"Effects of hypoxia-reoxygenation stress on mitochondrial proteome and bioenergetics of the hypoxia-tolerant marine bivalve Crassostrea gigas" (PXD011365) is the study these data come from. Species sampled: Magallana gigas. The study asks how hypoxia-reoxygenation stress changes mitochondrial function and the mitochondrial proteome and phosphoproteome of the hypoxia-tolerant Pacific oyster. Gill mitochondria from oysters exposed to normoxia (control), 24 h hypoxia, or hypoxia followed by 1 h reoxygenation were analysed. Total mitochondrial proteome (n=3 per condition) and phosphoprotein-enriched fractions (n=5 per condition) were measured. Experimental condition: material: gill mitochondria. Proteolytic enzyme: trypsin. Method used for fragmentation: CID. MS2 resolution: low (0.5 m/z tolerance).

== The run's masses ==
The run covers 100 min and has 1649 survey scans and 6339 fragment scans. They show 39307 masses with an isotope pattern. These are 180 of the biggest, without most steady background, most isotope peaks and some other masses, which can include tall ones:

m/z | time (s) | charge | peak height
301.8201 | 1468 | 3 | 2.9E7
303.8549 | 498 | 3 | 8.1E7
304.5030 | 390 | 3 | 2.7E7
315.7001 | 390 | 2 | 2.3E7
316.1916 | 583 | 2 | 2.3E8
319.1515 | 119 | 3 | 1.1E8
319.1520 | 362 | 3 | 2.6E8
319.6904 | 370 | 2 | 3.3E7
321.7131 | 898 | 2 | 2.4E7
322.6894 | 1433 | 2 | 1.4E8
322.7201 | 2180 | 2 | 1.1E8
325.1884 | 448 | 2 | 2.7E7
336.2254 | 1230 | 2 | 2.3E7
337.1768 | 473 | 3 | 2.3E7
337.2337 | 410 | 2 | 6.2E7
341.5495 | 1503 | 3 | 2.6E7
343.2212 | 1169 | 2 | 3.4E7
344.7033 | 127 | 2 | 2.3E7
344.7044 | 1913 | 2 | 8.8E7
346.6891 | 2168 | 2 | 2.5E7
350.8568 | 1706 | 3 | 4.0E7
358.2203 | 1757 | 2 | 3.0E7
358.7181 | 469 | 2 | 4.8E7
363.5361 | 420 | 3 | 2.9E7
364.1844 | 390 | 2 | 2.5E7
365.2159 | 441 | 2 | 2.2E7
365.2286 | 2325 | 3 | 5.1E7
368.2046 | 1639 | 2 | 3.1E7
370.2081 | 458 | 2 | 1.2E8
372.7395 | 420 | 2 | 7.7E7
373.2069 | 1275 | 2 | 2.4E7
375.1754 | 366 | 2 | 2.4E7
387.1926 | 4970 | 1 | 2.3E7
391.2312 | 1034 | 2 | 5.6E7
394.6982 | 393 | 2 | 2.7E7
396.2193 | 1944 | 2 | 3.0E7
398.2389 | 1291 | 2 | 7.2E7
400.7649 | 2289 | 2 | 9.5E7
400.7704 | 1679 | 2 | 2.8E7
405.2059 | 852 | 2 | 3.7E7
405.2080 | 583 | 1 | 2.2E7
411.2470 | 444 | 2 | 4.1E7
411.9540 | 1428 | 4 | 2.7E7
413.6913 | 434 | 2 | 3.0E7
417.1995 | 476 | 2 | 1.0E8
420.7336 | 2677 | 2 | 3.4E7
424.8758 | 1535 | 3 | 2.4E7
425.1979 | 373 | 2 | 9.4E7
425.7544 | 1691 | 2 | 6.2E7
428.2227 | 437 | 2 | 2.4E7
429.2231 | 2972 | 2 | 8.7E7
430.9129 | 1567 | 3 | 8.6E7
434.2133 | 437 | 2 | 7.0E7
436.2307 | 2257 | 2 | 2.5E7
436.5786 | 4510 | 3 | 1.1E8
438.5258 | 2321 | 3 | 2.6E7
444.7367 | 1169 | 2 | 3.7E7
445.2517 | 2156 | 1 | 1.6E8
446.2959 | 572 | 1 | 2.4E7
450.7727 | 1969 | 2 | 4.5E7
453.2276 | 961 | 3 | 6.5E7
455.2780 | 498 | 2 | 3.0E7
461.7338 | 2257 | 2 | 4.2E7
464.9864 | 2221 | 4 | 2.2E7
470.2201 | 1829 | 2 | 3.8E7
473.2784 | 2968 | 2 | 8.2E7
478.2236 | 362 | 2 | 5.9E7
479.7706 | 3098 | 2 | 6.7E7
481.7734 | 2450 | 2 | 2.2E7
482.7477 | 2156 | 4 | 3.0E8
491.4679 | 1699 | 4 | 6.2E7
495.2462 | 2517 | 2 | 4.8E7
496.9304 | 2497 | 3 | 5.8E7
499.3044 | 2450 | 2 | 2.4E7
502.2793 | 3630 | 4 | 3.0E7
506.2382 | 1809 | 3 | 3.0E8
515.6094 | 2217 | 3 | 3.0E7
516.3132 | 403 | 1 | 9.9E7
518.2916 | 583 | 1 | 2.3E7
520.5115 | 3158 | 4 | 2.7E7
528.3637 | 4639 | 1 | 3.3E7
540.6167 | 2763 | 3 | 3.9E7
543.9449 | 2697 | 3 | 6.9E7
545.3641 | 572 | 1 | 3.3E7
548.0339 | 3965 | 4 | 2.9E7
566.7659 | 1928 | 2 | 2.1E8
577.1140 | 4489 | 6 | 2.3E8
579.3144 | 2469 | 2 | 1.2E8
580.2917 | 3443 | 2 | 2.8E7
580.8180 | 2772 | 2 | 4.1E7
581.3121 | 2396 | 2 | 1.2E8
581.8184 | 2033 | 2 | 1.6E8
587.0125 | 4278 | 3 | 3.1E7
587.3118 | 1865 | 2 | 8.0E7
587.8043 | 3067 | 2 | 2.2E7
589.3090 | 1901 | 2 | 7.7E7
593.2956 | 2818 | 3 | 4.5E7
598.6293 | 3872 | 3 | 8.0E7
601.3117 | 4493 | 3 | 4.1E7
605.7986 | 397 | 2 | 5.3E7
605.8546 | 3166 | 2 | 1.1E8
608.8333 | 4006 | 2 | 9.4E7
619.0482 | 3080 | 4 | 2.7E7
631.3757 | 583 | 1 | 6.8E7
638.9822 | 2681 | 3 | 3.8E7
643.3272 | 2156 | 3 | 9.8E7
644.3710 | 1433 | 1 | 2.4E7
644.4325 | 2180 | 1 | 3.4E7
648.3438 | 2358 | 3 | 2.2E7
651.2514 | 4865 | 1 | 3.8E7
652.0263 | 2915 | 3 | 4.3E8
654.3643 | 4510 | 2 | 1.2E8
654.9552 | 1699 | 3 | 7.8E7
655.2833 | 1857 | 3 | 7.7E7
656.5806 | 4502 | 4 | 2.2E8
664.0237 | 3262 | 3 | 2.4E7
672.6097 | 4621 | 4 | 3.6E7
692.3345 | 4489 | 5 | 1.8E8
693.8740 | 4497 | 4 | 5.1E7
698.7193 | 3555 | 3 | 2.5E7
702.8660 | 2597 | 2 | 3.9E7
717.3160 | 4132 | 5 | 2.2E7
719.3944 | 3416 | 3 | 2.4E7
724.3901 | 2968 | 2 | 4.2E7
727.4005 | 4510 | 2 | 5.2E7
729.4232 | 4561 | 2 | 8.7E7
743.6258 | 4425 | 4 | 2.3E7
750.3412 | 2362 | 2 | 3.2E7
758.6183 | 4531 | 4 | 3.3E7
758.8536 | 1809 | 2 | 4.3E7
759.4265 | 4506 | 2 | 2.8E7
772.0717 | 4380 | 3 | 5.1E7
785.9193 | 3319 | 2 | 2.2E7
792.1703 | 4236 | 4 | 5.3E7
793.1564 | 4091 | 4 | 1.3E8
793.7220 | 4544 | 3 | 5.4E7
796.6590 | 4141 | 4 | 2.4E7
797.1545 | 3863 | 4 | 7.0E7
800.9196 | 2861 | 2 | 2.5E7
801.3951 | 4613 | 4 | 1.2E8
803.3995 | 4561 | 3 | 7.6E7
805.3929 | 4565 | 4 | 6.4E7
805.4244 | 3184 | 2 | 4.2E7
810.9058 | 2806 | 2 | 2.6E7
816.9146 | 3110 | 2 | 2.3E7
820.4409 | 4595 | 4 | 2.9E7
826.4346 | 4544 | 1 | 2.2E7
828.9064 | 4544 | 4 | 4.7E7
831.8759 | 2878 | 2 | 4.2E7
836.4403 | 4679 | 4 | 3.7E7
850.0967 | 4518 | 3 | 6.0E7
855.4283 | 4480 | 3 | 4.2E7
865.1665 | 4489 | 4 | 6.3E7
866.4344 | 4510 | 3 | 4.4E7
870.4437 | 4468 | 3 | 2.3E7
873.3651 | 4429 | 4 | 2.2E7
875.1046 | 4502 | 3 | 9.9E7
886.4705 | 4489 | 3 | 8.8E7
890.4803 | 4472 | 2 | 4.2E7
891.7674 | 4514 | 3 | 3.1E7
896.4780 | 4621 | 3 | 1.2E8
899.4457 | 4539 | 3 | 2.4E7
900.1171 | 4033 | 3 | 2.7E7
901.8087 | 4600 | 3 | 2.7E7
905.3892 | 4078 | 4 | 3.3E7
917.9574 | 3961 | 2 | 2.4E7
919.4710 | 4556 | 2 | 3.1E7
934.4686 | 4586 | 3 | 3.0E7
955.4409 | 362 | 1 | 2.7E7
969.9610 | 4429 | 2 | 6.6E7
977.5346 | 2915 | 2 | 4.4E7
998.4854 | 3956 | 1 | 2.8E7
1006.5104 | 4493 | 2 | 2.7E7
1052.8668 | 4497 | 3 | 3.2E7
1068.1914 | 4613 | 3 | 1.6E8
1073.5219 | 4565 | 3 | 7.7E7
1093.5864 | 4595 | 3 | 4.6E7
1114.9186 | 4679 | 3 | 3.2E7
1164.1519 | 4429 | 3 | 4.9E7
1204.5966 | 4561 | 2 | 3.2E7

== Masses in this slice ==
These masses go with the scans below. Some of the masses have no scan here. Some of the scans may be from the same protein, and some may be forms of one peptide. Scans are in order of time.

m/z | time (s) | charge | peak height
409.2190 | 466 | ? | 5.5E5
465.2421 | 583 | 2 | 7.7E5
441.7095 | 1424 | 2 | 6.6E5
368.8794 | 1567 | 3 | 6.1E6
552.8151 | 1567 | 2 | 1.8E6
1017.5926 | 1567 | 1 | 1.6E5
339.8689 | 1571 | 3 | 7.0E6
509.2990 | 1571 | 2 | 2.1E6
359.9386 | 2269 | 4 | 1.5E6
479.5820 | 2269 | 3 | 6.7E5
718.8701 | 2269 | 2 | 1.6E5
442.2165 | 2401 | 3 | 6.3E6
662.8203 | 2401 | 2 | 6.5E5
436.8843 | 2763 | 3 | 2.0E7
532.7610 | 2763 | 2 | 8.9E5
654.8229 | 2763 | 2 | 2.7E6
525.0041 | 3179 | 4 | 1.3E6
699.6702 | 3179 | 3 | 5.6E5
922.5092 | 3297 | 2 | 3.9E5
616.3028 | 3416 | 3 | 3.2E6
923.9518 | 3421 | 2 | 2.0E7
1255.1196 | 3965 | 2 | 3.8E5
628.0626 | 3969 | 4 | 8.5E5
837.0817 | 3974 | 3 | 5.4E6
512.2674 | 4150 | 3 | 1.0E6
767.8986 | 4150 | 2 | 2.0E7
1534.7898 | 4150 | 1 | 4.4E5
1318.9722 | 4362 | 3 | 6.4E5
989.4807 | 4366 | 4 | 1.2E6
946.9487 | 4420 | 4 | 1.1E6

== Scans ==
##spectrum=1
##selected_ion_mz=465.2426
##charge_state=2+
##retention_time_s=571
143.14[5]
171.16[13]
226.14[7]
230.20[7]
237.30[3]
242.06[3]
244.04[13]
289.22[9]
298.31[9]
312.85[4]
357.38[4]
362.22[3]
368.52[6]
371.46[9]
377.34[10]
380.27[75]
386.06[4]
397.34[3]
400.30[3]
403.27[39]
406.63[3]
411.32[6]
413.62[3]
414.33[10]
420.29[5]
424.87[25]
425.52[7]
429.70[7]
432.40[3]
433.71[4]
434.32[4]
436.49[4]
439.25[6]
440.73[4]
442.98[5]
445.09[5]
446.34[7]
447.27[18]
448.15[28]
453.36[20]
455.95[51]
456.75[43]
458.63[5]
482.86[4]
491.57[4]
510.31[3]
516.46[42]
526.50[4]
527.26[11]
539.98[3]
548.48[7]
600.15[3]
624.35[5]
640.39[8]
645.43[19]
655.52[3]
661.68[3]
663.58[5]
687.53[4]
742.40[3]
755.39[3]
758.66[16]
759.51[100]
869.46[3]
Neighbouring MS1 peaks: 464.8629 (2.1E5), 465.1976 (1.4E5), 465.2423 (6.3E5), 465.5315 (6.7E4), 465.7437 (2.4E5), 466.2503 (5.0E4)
Peak assignments: 143.14 is a2 | 171.16 is b2 | 289.22 is y2 | 371.46 is y6-H2O²⁺ | 380.27 is y6²⁺ | 397.34 is b4-NH3 | 403.27 is y3 | 414.33 is b4 | 455.95 is precursor-H2O²⁺ | 510.31 is b5-NH3 | 516.46 is y4 | 527.26 is b5 | 624.35 is b6-NH3 | 645.43 is y5 | 742.40 is y6-NH3 | 755.39 is b7 | 759.51 is y6
Candidate: AVNELNNR 99%
Source protein: Splicing factor U2AF 26 kDa subunit (CGI_10014701, K1QZ58, Magallana gigas)

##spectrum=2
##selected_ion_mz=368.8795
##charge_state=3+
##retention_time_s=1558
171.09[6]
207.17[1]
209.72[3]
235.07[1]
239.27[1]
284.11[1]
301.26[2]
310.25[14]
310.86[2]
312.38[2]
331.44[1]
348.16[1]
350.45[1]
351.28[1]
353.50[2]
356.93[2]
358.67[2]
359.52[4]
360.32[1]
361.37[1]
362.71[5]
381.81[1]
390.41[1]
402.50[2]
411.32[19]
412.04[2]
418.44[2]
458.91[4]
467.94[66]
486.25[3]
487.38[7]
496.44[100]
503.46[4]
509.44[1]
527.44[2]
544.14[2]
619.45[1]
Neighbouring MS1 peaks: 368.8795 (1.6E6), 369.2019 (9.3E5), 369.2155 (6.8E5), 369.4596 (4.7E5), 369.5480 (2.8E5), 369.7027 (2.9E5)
Peak assignments: 171.09 is b2 | 310.25 is y6²⁺ | 411.32 is y8²⁺ | 458.91 is y9-H2O²⁺ | 467.94 is y9²⁺ | 486.25 is b5 | 487.38 is y10-H2O²⁺ | 496.44 is y10²⁺
Candidate: LGLSDGSIKKS 99%
Source protein: Sulfide:quinone oxidoreductase, mitochondrial (A0A8W8NM90, Magallana gigas)

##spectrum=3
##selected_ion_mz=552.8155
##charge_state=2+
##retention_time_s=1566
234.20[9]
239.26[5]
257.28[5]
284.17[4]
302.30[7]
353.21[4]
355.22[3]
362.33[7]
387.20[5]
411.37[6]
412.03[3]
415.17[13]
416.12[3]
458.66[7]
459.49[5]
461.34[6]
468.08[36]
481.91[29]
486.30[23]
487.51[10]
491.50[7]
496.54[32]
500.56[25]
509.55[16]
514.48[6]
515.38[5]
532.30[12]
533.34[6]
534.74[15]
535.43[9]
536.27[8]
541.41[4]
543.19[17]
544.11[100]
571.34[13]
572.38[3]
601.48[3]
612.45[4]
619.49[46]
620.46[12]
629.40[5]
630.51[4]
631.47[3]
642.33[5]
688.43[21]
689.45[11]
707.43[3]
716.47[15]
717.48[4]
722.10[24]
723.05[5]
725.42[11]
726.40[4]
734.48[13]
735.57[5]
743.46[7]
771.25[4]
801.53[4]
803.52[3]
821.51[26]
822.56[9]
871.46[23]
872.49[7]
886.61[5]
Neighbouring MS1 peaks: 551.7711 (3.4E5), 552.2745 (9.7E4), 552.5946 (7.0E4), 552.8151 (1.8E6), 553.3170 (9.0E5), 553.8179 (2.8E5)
The same neutral mass as scan 2, in a different charge state and at about the same time. Shared peaks include scan 2's b5, y9²⁺ and y10²⁺.
Peak assignments: 234.20 is y2 | 284.17 is b3 | 353.21 is b4-H2O | 362.33 is y3 | 468.08 is y9²⁺ | 486.30 is b5 | 496.54 is y10²⁺ | 500.56 is b10²⁺ | 544.11 is precursor-H2O²⁺ | 601.48 is y6-H2O | 619.49 is y6 | 620.46 is y6 M+1 | 716.47 is y7-H2O | 725.42 is b8-H2O | 726.40 is b8-H2O M+1 | 734.48 is y7 | 735.57 is y7 M+1 | 743.46 is b8 | 803.52 is y8-H2O | 821.51 is y8 | 822.56 is y8 M+1 | 871.46 is b9 | 872.49 is b9 M+1
Candidate: LGLSDGSIKKS 99%
Source protein: Sulfide:quinone oxidoreductase, mitochondrial (A0A8W8NM90, Magallana gigas)

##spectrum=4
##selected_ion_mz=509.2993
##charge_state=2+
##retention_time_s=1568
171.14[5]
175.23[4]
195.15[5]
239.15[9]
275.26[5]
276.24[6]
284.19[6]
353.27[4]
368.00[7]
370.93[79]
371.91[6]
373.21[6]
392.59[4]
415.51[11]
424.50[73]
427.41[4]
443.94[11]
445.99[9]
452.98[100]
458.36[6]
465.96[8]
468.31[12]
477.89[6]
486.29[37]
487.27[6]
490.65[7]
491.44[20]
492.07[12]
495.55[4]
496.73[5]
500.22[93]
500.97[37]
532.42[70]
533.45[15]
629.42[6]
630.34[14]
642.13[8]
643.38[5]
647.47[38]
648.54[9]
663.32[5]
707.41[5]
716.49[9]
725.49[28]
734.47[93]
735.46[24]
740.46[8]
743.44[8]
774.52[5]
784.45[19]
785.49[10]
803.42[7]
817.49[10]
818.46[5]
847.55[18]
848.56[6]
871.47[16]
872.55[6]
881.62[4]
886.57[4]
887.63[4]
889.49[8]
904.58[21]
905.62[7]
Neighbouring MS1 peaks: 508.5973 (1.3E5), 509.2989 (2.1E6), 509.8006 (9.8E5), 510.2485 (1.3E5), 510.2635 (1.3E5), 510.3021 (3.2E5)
Against scan 3, this peptide measures about 87.03 Da lighter. The peaks in common include scan 3's b3, b5, b8 and b9. Moved by the same mass, divided by the ion's charge: scan 3's y3 to 275.26 (y2 here), y6 to 532.42 (y5 here), y7 to 647.47 (y6 here), y8 to 734.47 (y7 here), y9²⁺ to 424.50 (y8²⁺ here).
Peak assignments: 171.14 is b2 | 275.26 is y2 | 284.19 is b3 | 353.27 is b4-H2O | 415.51 is y8-H2O²⁺ | 424.50 is y8²⁺ | 443.94 is y9-H2O²⁺ | 452.98 is y9²⁺ | 468.31 is b5-H2O | 486.29 is b5 | 487.27 is b5 M+1 | 500.22 is precursor-H2O²⁺ | 532.42 is y5 | 533.45 is y5 M+1 | 629.42 is y6-H2O | 630.34 is b7 | 647.47 is y6 | 648.54 is y6 M+1 | 716.49 is y7-H2O | 725.49 is b8-H2O | 734.47 is y7 | 735.46 is y7 M+1 | 743.44 is b8 | 847.55 is y8 | 848.56 is y8 M+1 | 871.47 is b9 | 872.55 is b9 M+1 | 886.57 is y9-H2O | 904.58 is y9 | 905.62 is y9 M+1
Candidate: LGLSDGSIKK 99%
Source protein: Sulfide:quinone oxidoreductase, mitochondrial (A0A8W8NM90, Magallana gigas)

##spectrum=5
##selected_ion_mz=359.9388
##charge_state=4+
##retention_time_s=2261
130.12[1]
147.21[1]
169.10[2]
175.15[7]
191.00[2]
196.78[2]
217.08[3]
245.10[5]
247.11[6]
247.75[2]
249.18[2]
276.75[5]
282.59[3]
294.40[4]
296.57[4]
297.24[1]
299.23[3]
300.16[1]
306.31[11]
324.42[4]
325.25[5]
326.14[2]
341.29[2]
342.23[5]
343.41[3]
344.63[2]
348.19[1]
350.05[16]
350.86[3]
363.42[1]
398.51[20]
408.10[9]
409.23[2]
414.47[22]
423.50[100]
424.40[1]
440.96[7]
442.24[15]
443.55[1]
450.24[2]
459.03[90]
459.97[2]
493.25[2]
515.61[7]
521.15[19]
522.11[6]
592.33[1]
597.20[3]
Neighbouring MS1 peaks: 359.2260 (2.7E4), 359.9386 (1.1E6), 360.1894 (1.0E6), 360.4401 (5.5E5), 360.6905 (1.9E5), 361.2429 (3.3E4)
Peak assignments: 217.08 is a2 | 245.10 is b2 | 296.57 is b5²⁺ | 306.31 is y7³⁺ | 350.05 is y5-H2O²⁺ or y5-NH3²⁺ | 398.51 is y9³⁺ | 408.10 is b3 | 409.23 is b3 M+1 | 414.47 is y6-H2O²⁺ or y6-NH3²⁺ | 423.50 is y6²⁺ | 442.24 is y10³⁺ | 459.03 is y7²⁺ | 521.15 is b4 | 522.11 is b4 M+1
Candidate: IMYLAEEHFRK 99%
Source protein: Sulfide:quinone oxidoreductase, mitochondrial (A0A8W8NM90, Magallana gigas)

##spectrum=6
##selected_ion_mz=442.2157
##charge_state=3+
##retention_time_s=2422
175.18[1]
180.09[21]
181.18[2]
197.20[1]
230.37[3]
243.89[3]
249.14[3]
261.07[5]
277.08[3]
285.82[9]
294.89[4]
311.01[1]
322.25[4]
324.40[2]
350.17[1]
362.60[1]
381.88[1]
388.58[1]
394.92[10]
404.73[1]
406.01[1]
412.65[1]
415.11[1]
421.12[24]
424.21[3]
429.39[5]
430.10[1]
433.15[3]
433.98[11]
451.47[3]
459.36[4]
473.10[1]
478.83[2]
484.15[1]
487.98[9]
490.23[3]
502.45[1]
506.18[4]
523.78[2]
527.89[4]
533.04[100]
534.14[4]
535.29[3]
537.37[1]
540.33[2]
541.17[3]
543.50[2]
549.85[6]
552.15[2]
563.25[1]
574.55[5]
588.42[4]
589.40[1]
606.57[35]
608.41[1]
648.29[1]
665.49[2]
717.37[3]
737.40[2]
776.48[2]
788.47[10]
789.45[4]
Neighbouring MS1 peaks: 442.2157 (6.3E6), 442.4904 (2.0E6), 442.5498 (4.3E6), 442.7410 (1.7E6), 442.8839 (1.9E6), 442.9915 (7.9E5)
Peak assignments: 285.82 is y4-H2O²⁺ | 322.25 is y2 | 394.92 is y6²⁺ | 424.21 is b3 | 433.98 is b7²⁺ | 451.47 is y7²⁺ | 459.36 is y3 | 533.04 is y8²⁺ | 588.42 is y4 | 589.40 is y4 M+1 | 606.57 is y9²⁺ | 717.37 is y5 | 737.40 is b6 | 788.47 is y6 | 789.45 is y6 M+1
Candidate: IM(ox)YLAEEHFR 99%
Source protein: Sulfide:quinone oxidoreductase, mitochondrial (A0A8W8NM90, Magallana gigas)

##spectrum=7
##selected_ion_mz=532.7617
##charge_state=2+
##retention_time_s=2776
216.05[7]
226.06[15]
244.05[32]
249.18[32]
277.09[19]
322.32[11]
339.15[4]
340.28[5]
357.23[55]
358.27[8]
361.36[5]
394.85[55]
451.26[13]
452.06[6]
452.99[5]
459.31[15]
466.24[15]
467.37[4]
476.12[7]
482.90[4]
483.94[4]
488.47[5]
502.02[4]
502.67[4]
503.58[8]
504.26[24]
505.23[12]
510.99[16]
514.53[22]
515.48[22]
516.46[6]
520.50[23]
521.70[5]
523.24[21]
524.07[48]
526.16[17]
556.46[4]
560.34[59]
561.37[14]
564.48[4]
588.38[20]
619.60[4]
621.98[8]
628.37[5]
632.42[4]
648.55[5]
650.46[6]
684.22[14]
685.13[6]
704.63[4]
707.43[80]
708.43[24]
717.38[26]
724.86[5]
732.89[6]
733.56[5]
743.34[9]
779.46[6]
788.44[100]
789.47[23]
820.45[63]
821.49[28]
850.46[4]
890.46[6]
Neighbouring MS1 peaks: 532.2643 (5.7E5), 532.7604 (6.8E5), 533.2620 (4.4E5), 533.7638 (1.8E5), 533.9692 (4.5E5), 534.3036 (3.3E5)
Compared with scan 6, the neutral mass is about 260.12 Da lighter. Shared peaks include that scan's y2, y3, y4, y5, y6, y6²⁺ and y7²⁺.
Peak assignments: 249.18 is a2 | 277.09 is b2 | 322.32 is y2 | 394.85 is y6²⁺ | 451.26 is y7²⁺ | 459.31 is y3 | 524.07 is precursor-H2O²⁺ | 588.38 is y4 | 717.38 is y5 | 743.34 is b6 | 788.44 is y6 | 789.47 is y6 M+1 | 890.46 is b7
Candidate: YLAEEHFR 99%
Source protein: Sulfide:quinone oxidoreductase, mitochondrial (A0A8W8NM90, Magallana gigas)

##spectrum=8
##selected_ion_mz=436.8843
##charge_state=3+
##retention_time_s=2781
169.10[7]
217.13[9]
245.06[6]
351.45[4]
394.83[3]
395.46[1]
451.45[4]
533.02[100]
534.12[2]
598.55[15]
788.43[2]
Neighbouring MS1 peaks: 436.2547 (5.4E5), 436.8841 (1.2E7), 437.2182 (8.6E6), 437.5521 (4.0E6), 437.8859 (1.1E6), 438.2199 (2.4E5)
Compared with scan 6, the neutral mass is about 15.99 Da lighter. Recurring here: scan 6's y6, y6²⁺, y7²⁺ and y8²⁺. Moved by the same mass, divided by the ion's charge: that scan's y9²⁺ to 598.55.
Peak assignments: 217.13 is a2 | 245.06 is b2 | 394.83 is y6²⁺ | 451.45 is y7²⁺ | 533.02 is y8²⁺ | 598.55 is y9²⁺ | 788.43 is y6
Candidate: IMYLAEEHFR 90%
Source protein: Sulfide:quinone oxidoreductase, mitochondrial (A0A8W8NM90, Magallana gigas)

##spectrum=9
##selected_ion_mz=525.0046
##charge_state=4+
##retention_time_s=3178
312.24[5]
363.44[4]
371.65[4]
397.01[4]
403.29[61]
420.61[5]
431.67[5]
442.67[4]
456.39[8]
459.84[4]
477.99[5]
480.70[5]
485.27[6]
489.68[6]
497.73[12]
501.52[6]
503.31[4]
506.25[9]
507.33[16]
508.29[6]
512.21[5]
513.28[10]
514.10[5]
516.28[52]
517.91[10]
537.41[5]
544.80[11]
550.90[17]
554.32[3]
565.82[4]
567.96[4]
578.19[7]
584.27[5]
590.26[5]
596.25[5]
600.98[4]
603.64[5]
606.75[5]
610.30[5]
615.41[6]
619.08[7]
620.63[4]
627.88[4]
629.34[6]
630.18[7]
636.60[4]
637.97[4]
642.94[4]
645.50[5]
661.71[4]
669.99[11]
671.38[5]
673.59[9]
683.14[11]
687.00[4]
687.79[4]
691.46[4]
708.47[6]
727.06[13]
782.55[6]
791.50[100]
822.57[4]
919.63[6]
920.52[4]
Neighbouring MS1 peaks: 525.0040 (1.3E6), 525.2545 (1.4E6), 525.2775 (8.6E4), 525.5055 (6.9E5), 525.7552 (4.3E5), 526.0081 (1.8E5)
Peak assignments: 403.29 is y3 | 516.28 is y4 | 596.25 is b4 | 669.99 is b11²⁺ | 727.06 is b12²⁺ | 791.50 is b13²⁺
Candidate: FRYEEDAEKAVNELNNR 99%
Source protein: Splicing factor U2AF 26 kDa subunit (CGI_10014701, K1QZ58, Magallana gigas)

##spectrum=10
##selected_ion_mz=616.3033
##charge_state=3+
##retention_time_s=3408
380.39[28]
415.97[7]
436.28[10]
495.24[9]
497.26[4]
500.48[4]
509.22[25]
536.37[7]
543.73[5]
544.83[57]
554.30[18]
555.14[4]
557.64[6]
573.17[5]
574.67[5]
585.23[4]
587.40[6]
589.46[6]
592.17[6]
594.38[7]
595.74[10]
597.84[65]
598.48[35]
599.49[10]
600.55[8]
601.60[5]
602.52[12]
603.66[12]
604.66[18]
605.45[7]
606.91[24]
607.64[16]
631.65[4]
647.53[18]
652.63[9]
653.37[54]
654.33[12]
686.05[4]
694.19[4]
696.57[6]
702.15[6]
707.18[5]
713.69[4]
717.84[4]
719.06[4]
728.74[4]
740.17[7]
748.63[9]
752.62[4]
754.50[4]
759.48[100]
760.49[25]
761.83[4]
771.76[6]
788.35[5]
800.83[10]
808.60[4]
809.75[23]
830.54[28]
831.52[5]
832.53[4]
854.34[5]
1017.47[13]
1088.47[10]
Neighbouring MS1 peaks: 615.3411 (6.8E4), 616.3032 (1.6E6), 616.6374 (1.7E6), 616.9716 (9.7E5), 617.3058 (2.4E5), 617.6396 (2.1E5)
Peak assignments: 380.39 is y6²⁺ | 497.26 is y8²⁺ | 509.22 is b9²⁺ | 544.83 is b10²⁺ | 554.30 is b5 or y9²⁺ | 597.84 is y10²⁺ | 647.53 is y11²⁺ | 653.37 is b6 | 654.33 is b6 M+1 | 759.48 is y6 | 760.49 is y6 M+1 | 809.75 is y14²⁺ | 830.54 is y7 | 831.52 is y7 M+1 | 854.34 is b8 | 1017.47 is b9 | 1088.47 is b10
Candidate: NDPQVVSNYAPWTVEK 99%
Source protein: Sulfide:quinone oxidoreductase, mitochondrial (A0A8W8NM90, Magallana gigas)

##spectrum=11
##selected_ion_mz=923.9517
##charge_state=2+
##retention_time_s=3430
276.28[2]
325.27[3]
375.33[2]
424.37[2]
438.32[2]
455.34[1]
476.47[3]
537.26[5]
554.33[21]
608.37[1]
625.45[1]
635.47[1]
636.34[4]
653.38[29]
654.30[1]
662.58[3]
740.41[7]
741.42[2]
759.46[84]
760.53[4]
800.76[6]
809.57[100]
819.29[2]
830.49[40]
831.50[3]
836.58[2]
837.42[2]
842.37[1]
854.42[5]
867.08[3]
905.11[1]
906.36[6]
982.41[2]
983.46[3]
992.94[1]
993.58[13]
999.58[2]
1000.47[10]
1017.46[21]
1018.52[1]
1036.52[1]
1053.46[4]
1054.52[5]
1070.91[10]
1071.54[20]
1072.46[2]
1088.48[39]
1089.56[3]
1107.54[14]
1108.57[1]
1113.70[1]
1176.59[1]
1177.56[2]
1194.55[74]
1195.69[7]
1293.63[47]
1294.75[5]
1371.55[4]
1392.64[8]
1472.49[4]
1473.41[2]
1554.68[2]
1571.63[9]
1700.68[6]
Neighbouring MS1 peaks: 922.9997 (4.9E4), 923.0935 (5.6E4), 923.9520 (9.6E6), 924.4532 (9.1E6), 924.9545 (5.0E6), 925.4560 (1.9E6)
Same neutral mass as scan 10, in a different charge state and at about the same time. Shared peaks include that scan's b6, b8, b9, b10, y6, y7 and y14²⁺.
Peak assignments: 375.33 is y3 | 438.32 is b4-NH3 | 476.47 is y4 | 537.26 is b5-NH3 | 554.33 is b5 | 636.34 is b6-NH3 | 653.38 is b6 | 654.30 is b6 M+1 | 662.58 is y5 | 740.41 is b7 | 759.46 is y6 | 760.53 is y6 M+1 | 809.57 is y14²⁺ | 830.49 is y7 | 831.50 is y7 M+1 | 854.42 is b8 | 867.08 is y15²⁺ | 993.58 is y8 | 999.58 is b9-H2O | 1000.47 is b9-NH3 | 1017.46 is b9 | 1018.52 is b9 M+1 | 1071.54 is b10-NH3 | 1072.46 is b10-NH3 M+1 | 1088.48 is b10 | 1107.54 is y9 | 1108.57 is y9 M+1 | 1194.55 is y10 | 1195.69 is y10 M+1 | 1293.63 is y11 | 1294.75 is y11 M+1 | 1371.55 is b12 | 1392.64 is y12 | 1472.49 is b13 | 1473.41 is b13 M+1 | 1554.68 is b14-NH3 | 1571.63 is b14 | 1700.68 is b15
Candidate: NDPQVVSNYAPWTVEK 99%
Source protein: Sulfide:quinone oxidoreductase, mitochondrial (A0A8W8NM90, Magallana gigas)

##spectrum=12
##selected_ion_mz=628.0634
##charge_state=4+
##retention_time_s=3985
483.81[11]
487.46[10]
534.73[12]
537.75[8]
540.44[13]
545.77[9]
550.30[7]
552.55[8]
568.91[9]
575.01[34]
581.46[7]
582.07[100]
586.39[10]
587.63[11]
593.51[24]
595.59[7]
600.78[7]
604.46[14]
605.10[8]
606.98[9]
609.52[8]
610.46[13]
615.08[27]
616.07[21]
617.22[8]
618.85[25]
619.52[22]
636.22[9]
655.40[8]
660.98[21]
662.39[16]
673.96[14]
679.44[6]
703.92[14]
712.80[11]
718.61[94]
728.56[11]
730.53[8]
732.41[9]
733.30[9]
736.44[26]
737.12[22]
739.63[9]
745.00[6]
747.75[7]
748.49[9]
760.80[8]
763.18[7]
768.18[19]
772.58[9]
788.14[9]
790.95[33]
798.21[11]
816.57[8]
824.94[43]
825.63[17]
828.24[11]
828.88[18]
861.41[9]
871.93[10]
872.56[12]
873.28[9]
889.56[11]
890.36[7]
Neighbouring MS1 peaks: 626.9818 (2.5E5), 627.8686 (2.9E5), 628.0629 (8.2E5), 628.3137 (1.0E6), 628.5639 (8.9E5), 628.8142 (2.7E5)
Peak assignments: 660.98 is y10²⁺ | 718.61 is y11²⁺ | 732.41 is b6 | 768.18 is y12²⁺ | 772.58 is b13²⁺ | 824.94 is y13²⁺ | 861.41 is b7 | 889.56 is y14²⁺
Candidate: LYDVQIENVDLQLENNYRDR 99%
Source protein: ATP synthase subunit b (A0A8W8J0D1, Magallana gigas)

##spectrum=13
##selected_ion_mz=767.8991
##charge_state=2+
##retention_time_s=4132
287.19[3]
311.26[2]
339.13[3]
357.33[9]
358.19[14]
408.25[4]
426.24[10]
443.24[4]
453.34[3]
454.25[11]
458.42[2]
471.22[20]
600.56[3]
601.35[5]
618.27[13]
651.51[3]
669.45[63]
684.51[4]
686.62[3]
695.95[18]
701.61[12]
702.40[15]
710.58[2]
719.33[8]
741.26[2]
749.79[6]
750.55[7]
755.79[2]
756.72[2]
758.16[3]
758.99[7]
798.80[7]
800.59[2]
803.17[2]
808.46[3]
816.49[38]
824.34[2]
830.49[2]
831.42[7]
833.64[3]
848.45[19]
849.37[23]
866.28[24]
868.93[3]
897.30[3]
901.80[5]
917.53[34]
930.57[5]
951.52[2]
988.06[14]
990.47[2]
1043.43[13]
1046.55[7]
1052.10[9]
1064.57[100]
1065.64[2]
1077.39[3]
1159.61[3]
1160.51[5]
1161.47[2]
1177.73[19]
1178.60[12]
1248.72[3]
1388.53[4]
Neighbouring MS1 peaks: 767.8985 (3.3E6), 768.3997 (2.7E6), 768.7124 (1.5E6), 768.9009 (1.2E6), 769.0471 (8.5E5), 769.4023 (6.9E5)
Peak assignments: 287.19 is b3 | 357.33 is y3 | 358.19 is b4 | 443.24 is a5 | 453.34 is b5-H2O | 454.25 is b5-NH3 | 458.42 is y4 | 471.22 is b5 | 601.35 is b6-NH3 | 618.27 is b6 | 669.45 is y6 | 701.61 is y13-H2O²⁺ | 702.40 is b7-NH3 | 710.58 is y13²⁺ | 719.33 is b7 | 758.99 is precursor-H2O²⁺ | 816.49 is y7 | 848.45 is b8-H2O | 849.37 is b8-NH3 | 866.28 is b8 | 917.53 is y8 | 1046.55 is y9-H2O | 1064.57 is y9 | 1065.64 is y9 M+1 | 1077.39 is b10 | 1159.61 is y10-H2O | 1160.51 is b11-H2O | 1177.73 is y10 | 1178.60 is b11 | 1248.72 is y11
Candidate: DGNAIFTFPNTPIK 99%
Source protein: Sulfide:quinone oxidoreductase, mitochondrial (A0A8W8NM90, Magallana gigas)

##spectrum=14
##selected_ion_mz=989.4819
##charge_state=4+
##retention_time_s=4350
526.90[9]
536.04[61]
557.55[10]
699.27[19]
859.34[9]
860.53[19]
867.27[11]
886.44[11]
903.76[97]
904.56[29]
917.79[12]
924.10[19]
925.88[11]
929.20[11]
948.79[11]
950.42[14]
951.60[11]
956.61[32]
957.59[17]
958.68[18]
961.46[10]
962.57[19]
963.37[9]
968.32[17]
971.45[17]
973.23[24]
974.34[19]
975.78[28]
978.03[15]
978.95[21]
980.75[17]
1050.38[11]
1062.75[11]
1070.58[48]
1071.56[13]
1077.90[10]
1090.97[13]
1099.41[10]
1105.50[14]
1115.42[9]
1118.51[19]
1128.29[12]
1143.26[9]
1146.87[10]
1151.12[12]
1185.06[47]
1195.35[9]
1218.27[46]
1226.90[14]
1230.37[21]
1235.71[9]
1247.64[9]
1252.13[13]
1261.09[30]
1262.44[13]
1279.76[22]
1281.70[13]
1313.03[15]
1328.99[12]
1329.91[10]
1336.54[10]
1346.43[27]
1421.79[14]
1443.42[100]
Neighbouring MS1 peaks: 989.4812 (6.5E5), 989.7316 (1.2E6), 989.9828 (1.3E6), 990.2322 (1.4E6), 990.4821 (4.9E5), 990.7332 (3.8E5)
Peak assignments: 536.04 is y10²⁺ | 860.53 is b9 | 1070.58 is y10 | 1071.56 is y10 M+1 | 1230.37 is b23²⁺ | 1279.76 is b24²⁺ | 1281.70 is y12-NH3 | 1443.42 is b27²⁺
Candidate: NTTSVQATGSKGEAPLWNEEDGWVVLDPPSDTAVVER 85%; or other 15%
Source protein: ATP synthase subunit b (A0A8W8J0D1, Magallana gigas)

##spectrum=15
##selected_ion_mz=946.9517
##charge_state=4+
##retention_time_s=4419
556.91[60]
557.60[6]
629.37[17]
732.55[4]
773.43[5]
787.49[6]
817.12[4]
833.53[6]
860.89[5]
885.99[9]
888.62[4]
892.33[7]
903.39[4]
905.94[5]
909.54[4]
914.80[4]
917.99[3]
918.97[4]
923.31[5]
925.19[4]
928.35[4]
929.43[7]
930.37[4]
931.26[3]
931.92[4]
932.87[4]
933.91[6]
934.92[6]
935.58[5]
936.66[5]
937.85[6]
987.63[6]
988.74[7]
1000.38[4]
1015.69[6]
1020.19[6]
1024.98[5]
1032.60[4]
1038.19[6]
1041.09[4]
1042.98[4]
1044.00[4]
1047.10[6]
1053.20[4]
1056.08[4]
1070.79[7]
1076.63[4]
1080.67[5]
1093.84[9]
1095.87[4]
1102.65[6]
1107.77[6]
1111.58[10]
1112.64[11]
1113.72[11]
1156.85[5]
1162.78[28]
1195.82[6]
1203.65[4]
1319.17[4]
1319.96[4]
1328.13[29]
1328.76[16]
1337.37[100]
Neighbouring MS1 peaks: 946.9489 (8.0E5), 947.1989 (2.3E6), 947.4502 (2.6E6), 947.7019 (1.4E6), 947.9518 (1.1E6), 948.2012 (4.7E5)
Peak assignments: 556.91 is y10²⁺ | 629.37 is y5 | 787.49 is y7 | 885.99 is b23-H2O³⁺ | 1015.69 is y9 | 1038.19 is y18²⁺ | 1076.63 is b10 | 1111.58 is y19²⁺ | 1112.64 is y10 | 1113.72 is y29³⁺ | 1328.13 is b23-H2O²⁺ | 1337.37 is b23²⁺
Candidate: EAVFENLDTGEKETFTYSM(ox)LHLTPPMSAPDELR 98%
Source protein: Sulfide:quinone oxidoreductase, mitochondrial (A0A8W8NM90, Magallana gigas)

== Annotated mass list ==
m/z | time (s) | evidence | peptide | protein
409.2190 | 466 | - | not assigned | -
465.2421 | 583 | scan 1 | AVNELNNR | Splicing factor U2AF 26 kDa subunit (K1QZ58)
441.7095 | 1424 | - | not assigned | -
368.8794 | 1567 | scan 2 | LGLSDGSIKKS | Sulfide:quinone oxidoreductase, mitochondrial (A0A8W8NM90)
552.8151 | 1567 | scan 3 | LGLSDGSIKKS | Sulfide:quinone oxidoreductase, mitochondrial (A0A8W8NM90)
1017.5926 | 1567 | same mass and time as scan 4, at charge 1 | LGLSDGSIKK | Sulfide:quinone oxidoreductase, mitochondrial (A0A8W8NM90)
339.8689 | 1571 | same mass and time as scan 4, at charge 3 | LGLSDGSIKK | Sulfide:quinone oxidoreductase, mitochondrial (A0A8W8NM90)
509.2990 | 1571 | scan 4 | LGLSDGSIKK | Sulfide:quinone oxidoreductase, mitochondrial (A0A8W8NM90)
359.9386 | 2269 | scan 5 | IMYLAEEHFRK | Sulfide:quinone oxidoreductase, mitochondrial (A0A8W8NM90)
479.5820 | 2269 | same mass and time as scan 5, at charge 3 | IMYLAEEHFRK | Sulfide:quinone oxidoreductase, mitochondrial (A0A8W8NM90)
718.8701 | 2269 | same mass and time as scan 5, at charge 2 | IMYLAEEHFRK | Sulfide:quinone oxidoreductase, mitochondrial (A0A8W8NM90)
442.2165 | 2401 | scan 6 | IM(ox)YLAEEHFR | Sulfide:quinone oxidoreductase, mitochondrial (A0A8W8NM90)
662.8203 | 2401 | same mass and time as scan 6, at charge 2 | IM(ox)YLAEEHFR | Sulfide:quinone oxidoreductase, mitochondrial (A0A8W8NM90)
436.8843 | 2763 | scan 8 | IMYLAEEHFR | Sulfide:quinone oxidoreductase, mitochondrial (A0A8W8NM90)
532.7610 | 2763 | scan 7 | YLAEEHFR | Sulfide:quinone oxidoreductase, mitochondrial (A0A8W8NM90)
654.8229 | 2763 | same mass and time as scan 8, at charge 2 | IMYLAEEHFR | Sulfide:quinone oxidoreductase, mitochondrial (A0A8W8NM90)
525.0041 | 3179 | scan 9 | FRYEEDAEKAVNELNNR | Splicing factor U2AF 26 kDa subunit (K1QZ58)
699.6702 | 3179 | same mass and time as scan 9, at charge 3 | FRYEEDAEKAVNELNNR | Splicing factor U2AF 26 kDa subunit (K1QZ58)
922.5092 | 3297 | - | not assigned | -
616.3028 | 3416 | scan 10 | NDPQVVSNYAPWTVEK | Sulfide:quinone oxidoreductase, mitochondrial (A0A8W8NM90)
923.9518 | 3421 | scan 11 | NDPQVVSNYAPWTVEK | Sulfide:quinone oxidoreductase, mitochondrial (A0A8W8NM90)
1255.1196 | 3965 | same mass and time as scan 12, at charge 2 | LYDVQIENVDLQLENNYRDR | ATP synthase subunit b (A0A8W8J0D1)
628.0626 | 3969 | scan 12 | LYDVQIENVDLQLENNYRDR | ATP synthase subunit b (A0A8W8J0D1)
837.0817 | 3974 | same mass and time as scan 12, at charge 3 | LYDVQIENVDLQLENNYRDR | ATP synthase subunit b (A0A8W8J0D1)
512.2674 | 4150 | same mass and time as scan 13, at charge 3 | DGNAIFTFPNTPIK | Sulfide:quinone oxidoreductase, mitochondrial (A0A8W8NM90)
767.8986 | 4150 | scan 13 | DGNAIFTFPNTPIK | Sulfide:quinone oxidoreductase, mitochondrial (A0A8W8NM90)
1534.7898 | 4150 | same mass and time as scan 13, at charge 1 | DGNAIFTFPNTPIK | Sulfide:quinone oxidoreductase, mitochondrial (A0A8W8NM90)
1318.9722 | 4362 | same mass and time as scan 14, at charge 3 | NTTSVQATGSKGEAPLWNEEDGWVVLDPPSDTAVVER | ATP synthase subunit b (A0A8W8J0D1)
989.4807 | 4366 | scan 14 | NTTSVQATGSKGEAPLWNEEDGWVVLDPPSDTAVVER | ATP synthase subunit b (A0A8W8J0D1)
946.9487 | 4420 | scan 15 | EAVFENLDTGEKETFTYSM(ox)LHLTPPMSAPDELR | Sulfide:quinone oxidoreductase, mitochondrial (A0A8W8NM90)

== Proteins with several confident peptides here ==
- Scans 1 and 9: 2 peptides of Splicing factor U2AF 26 kDa subunit (CGI_10014701, K1QZ58, Magallana gigas). These scans cover residues 140-156 of its 269 residues.
- Scans 2, 3, 4, 5, 6, 7, 8, 10, 11, 13 and 15: 8 peptides of Sulfide:quinone oxidoreductase, mitochondrial (A0A8W8NM90, Magallana gigas). These scans cover residues 155-170, 180-193, 201-211, 265-297 and 440-450 of its 450 residues.
- Scans 12 and 14: 2 peptides of ATP synthase subunit b (A0A8W8J0D1, Magallana gigas). These scans cover residues 32-68 and 302-321 of its 388 residues.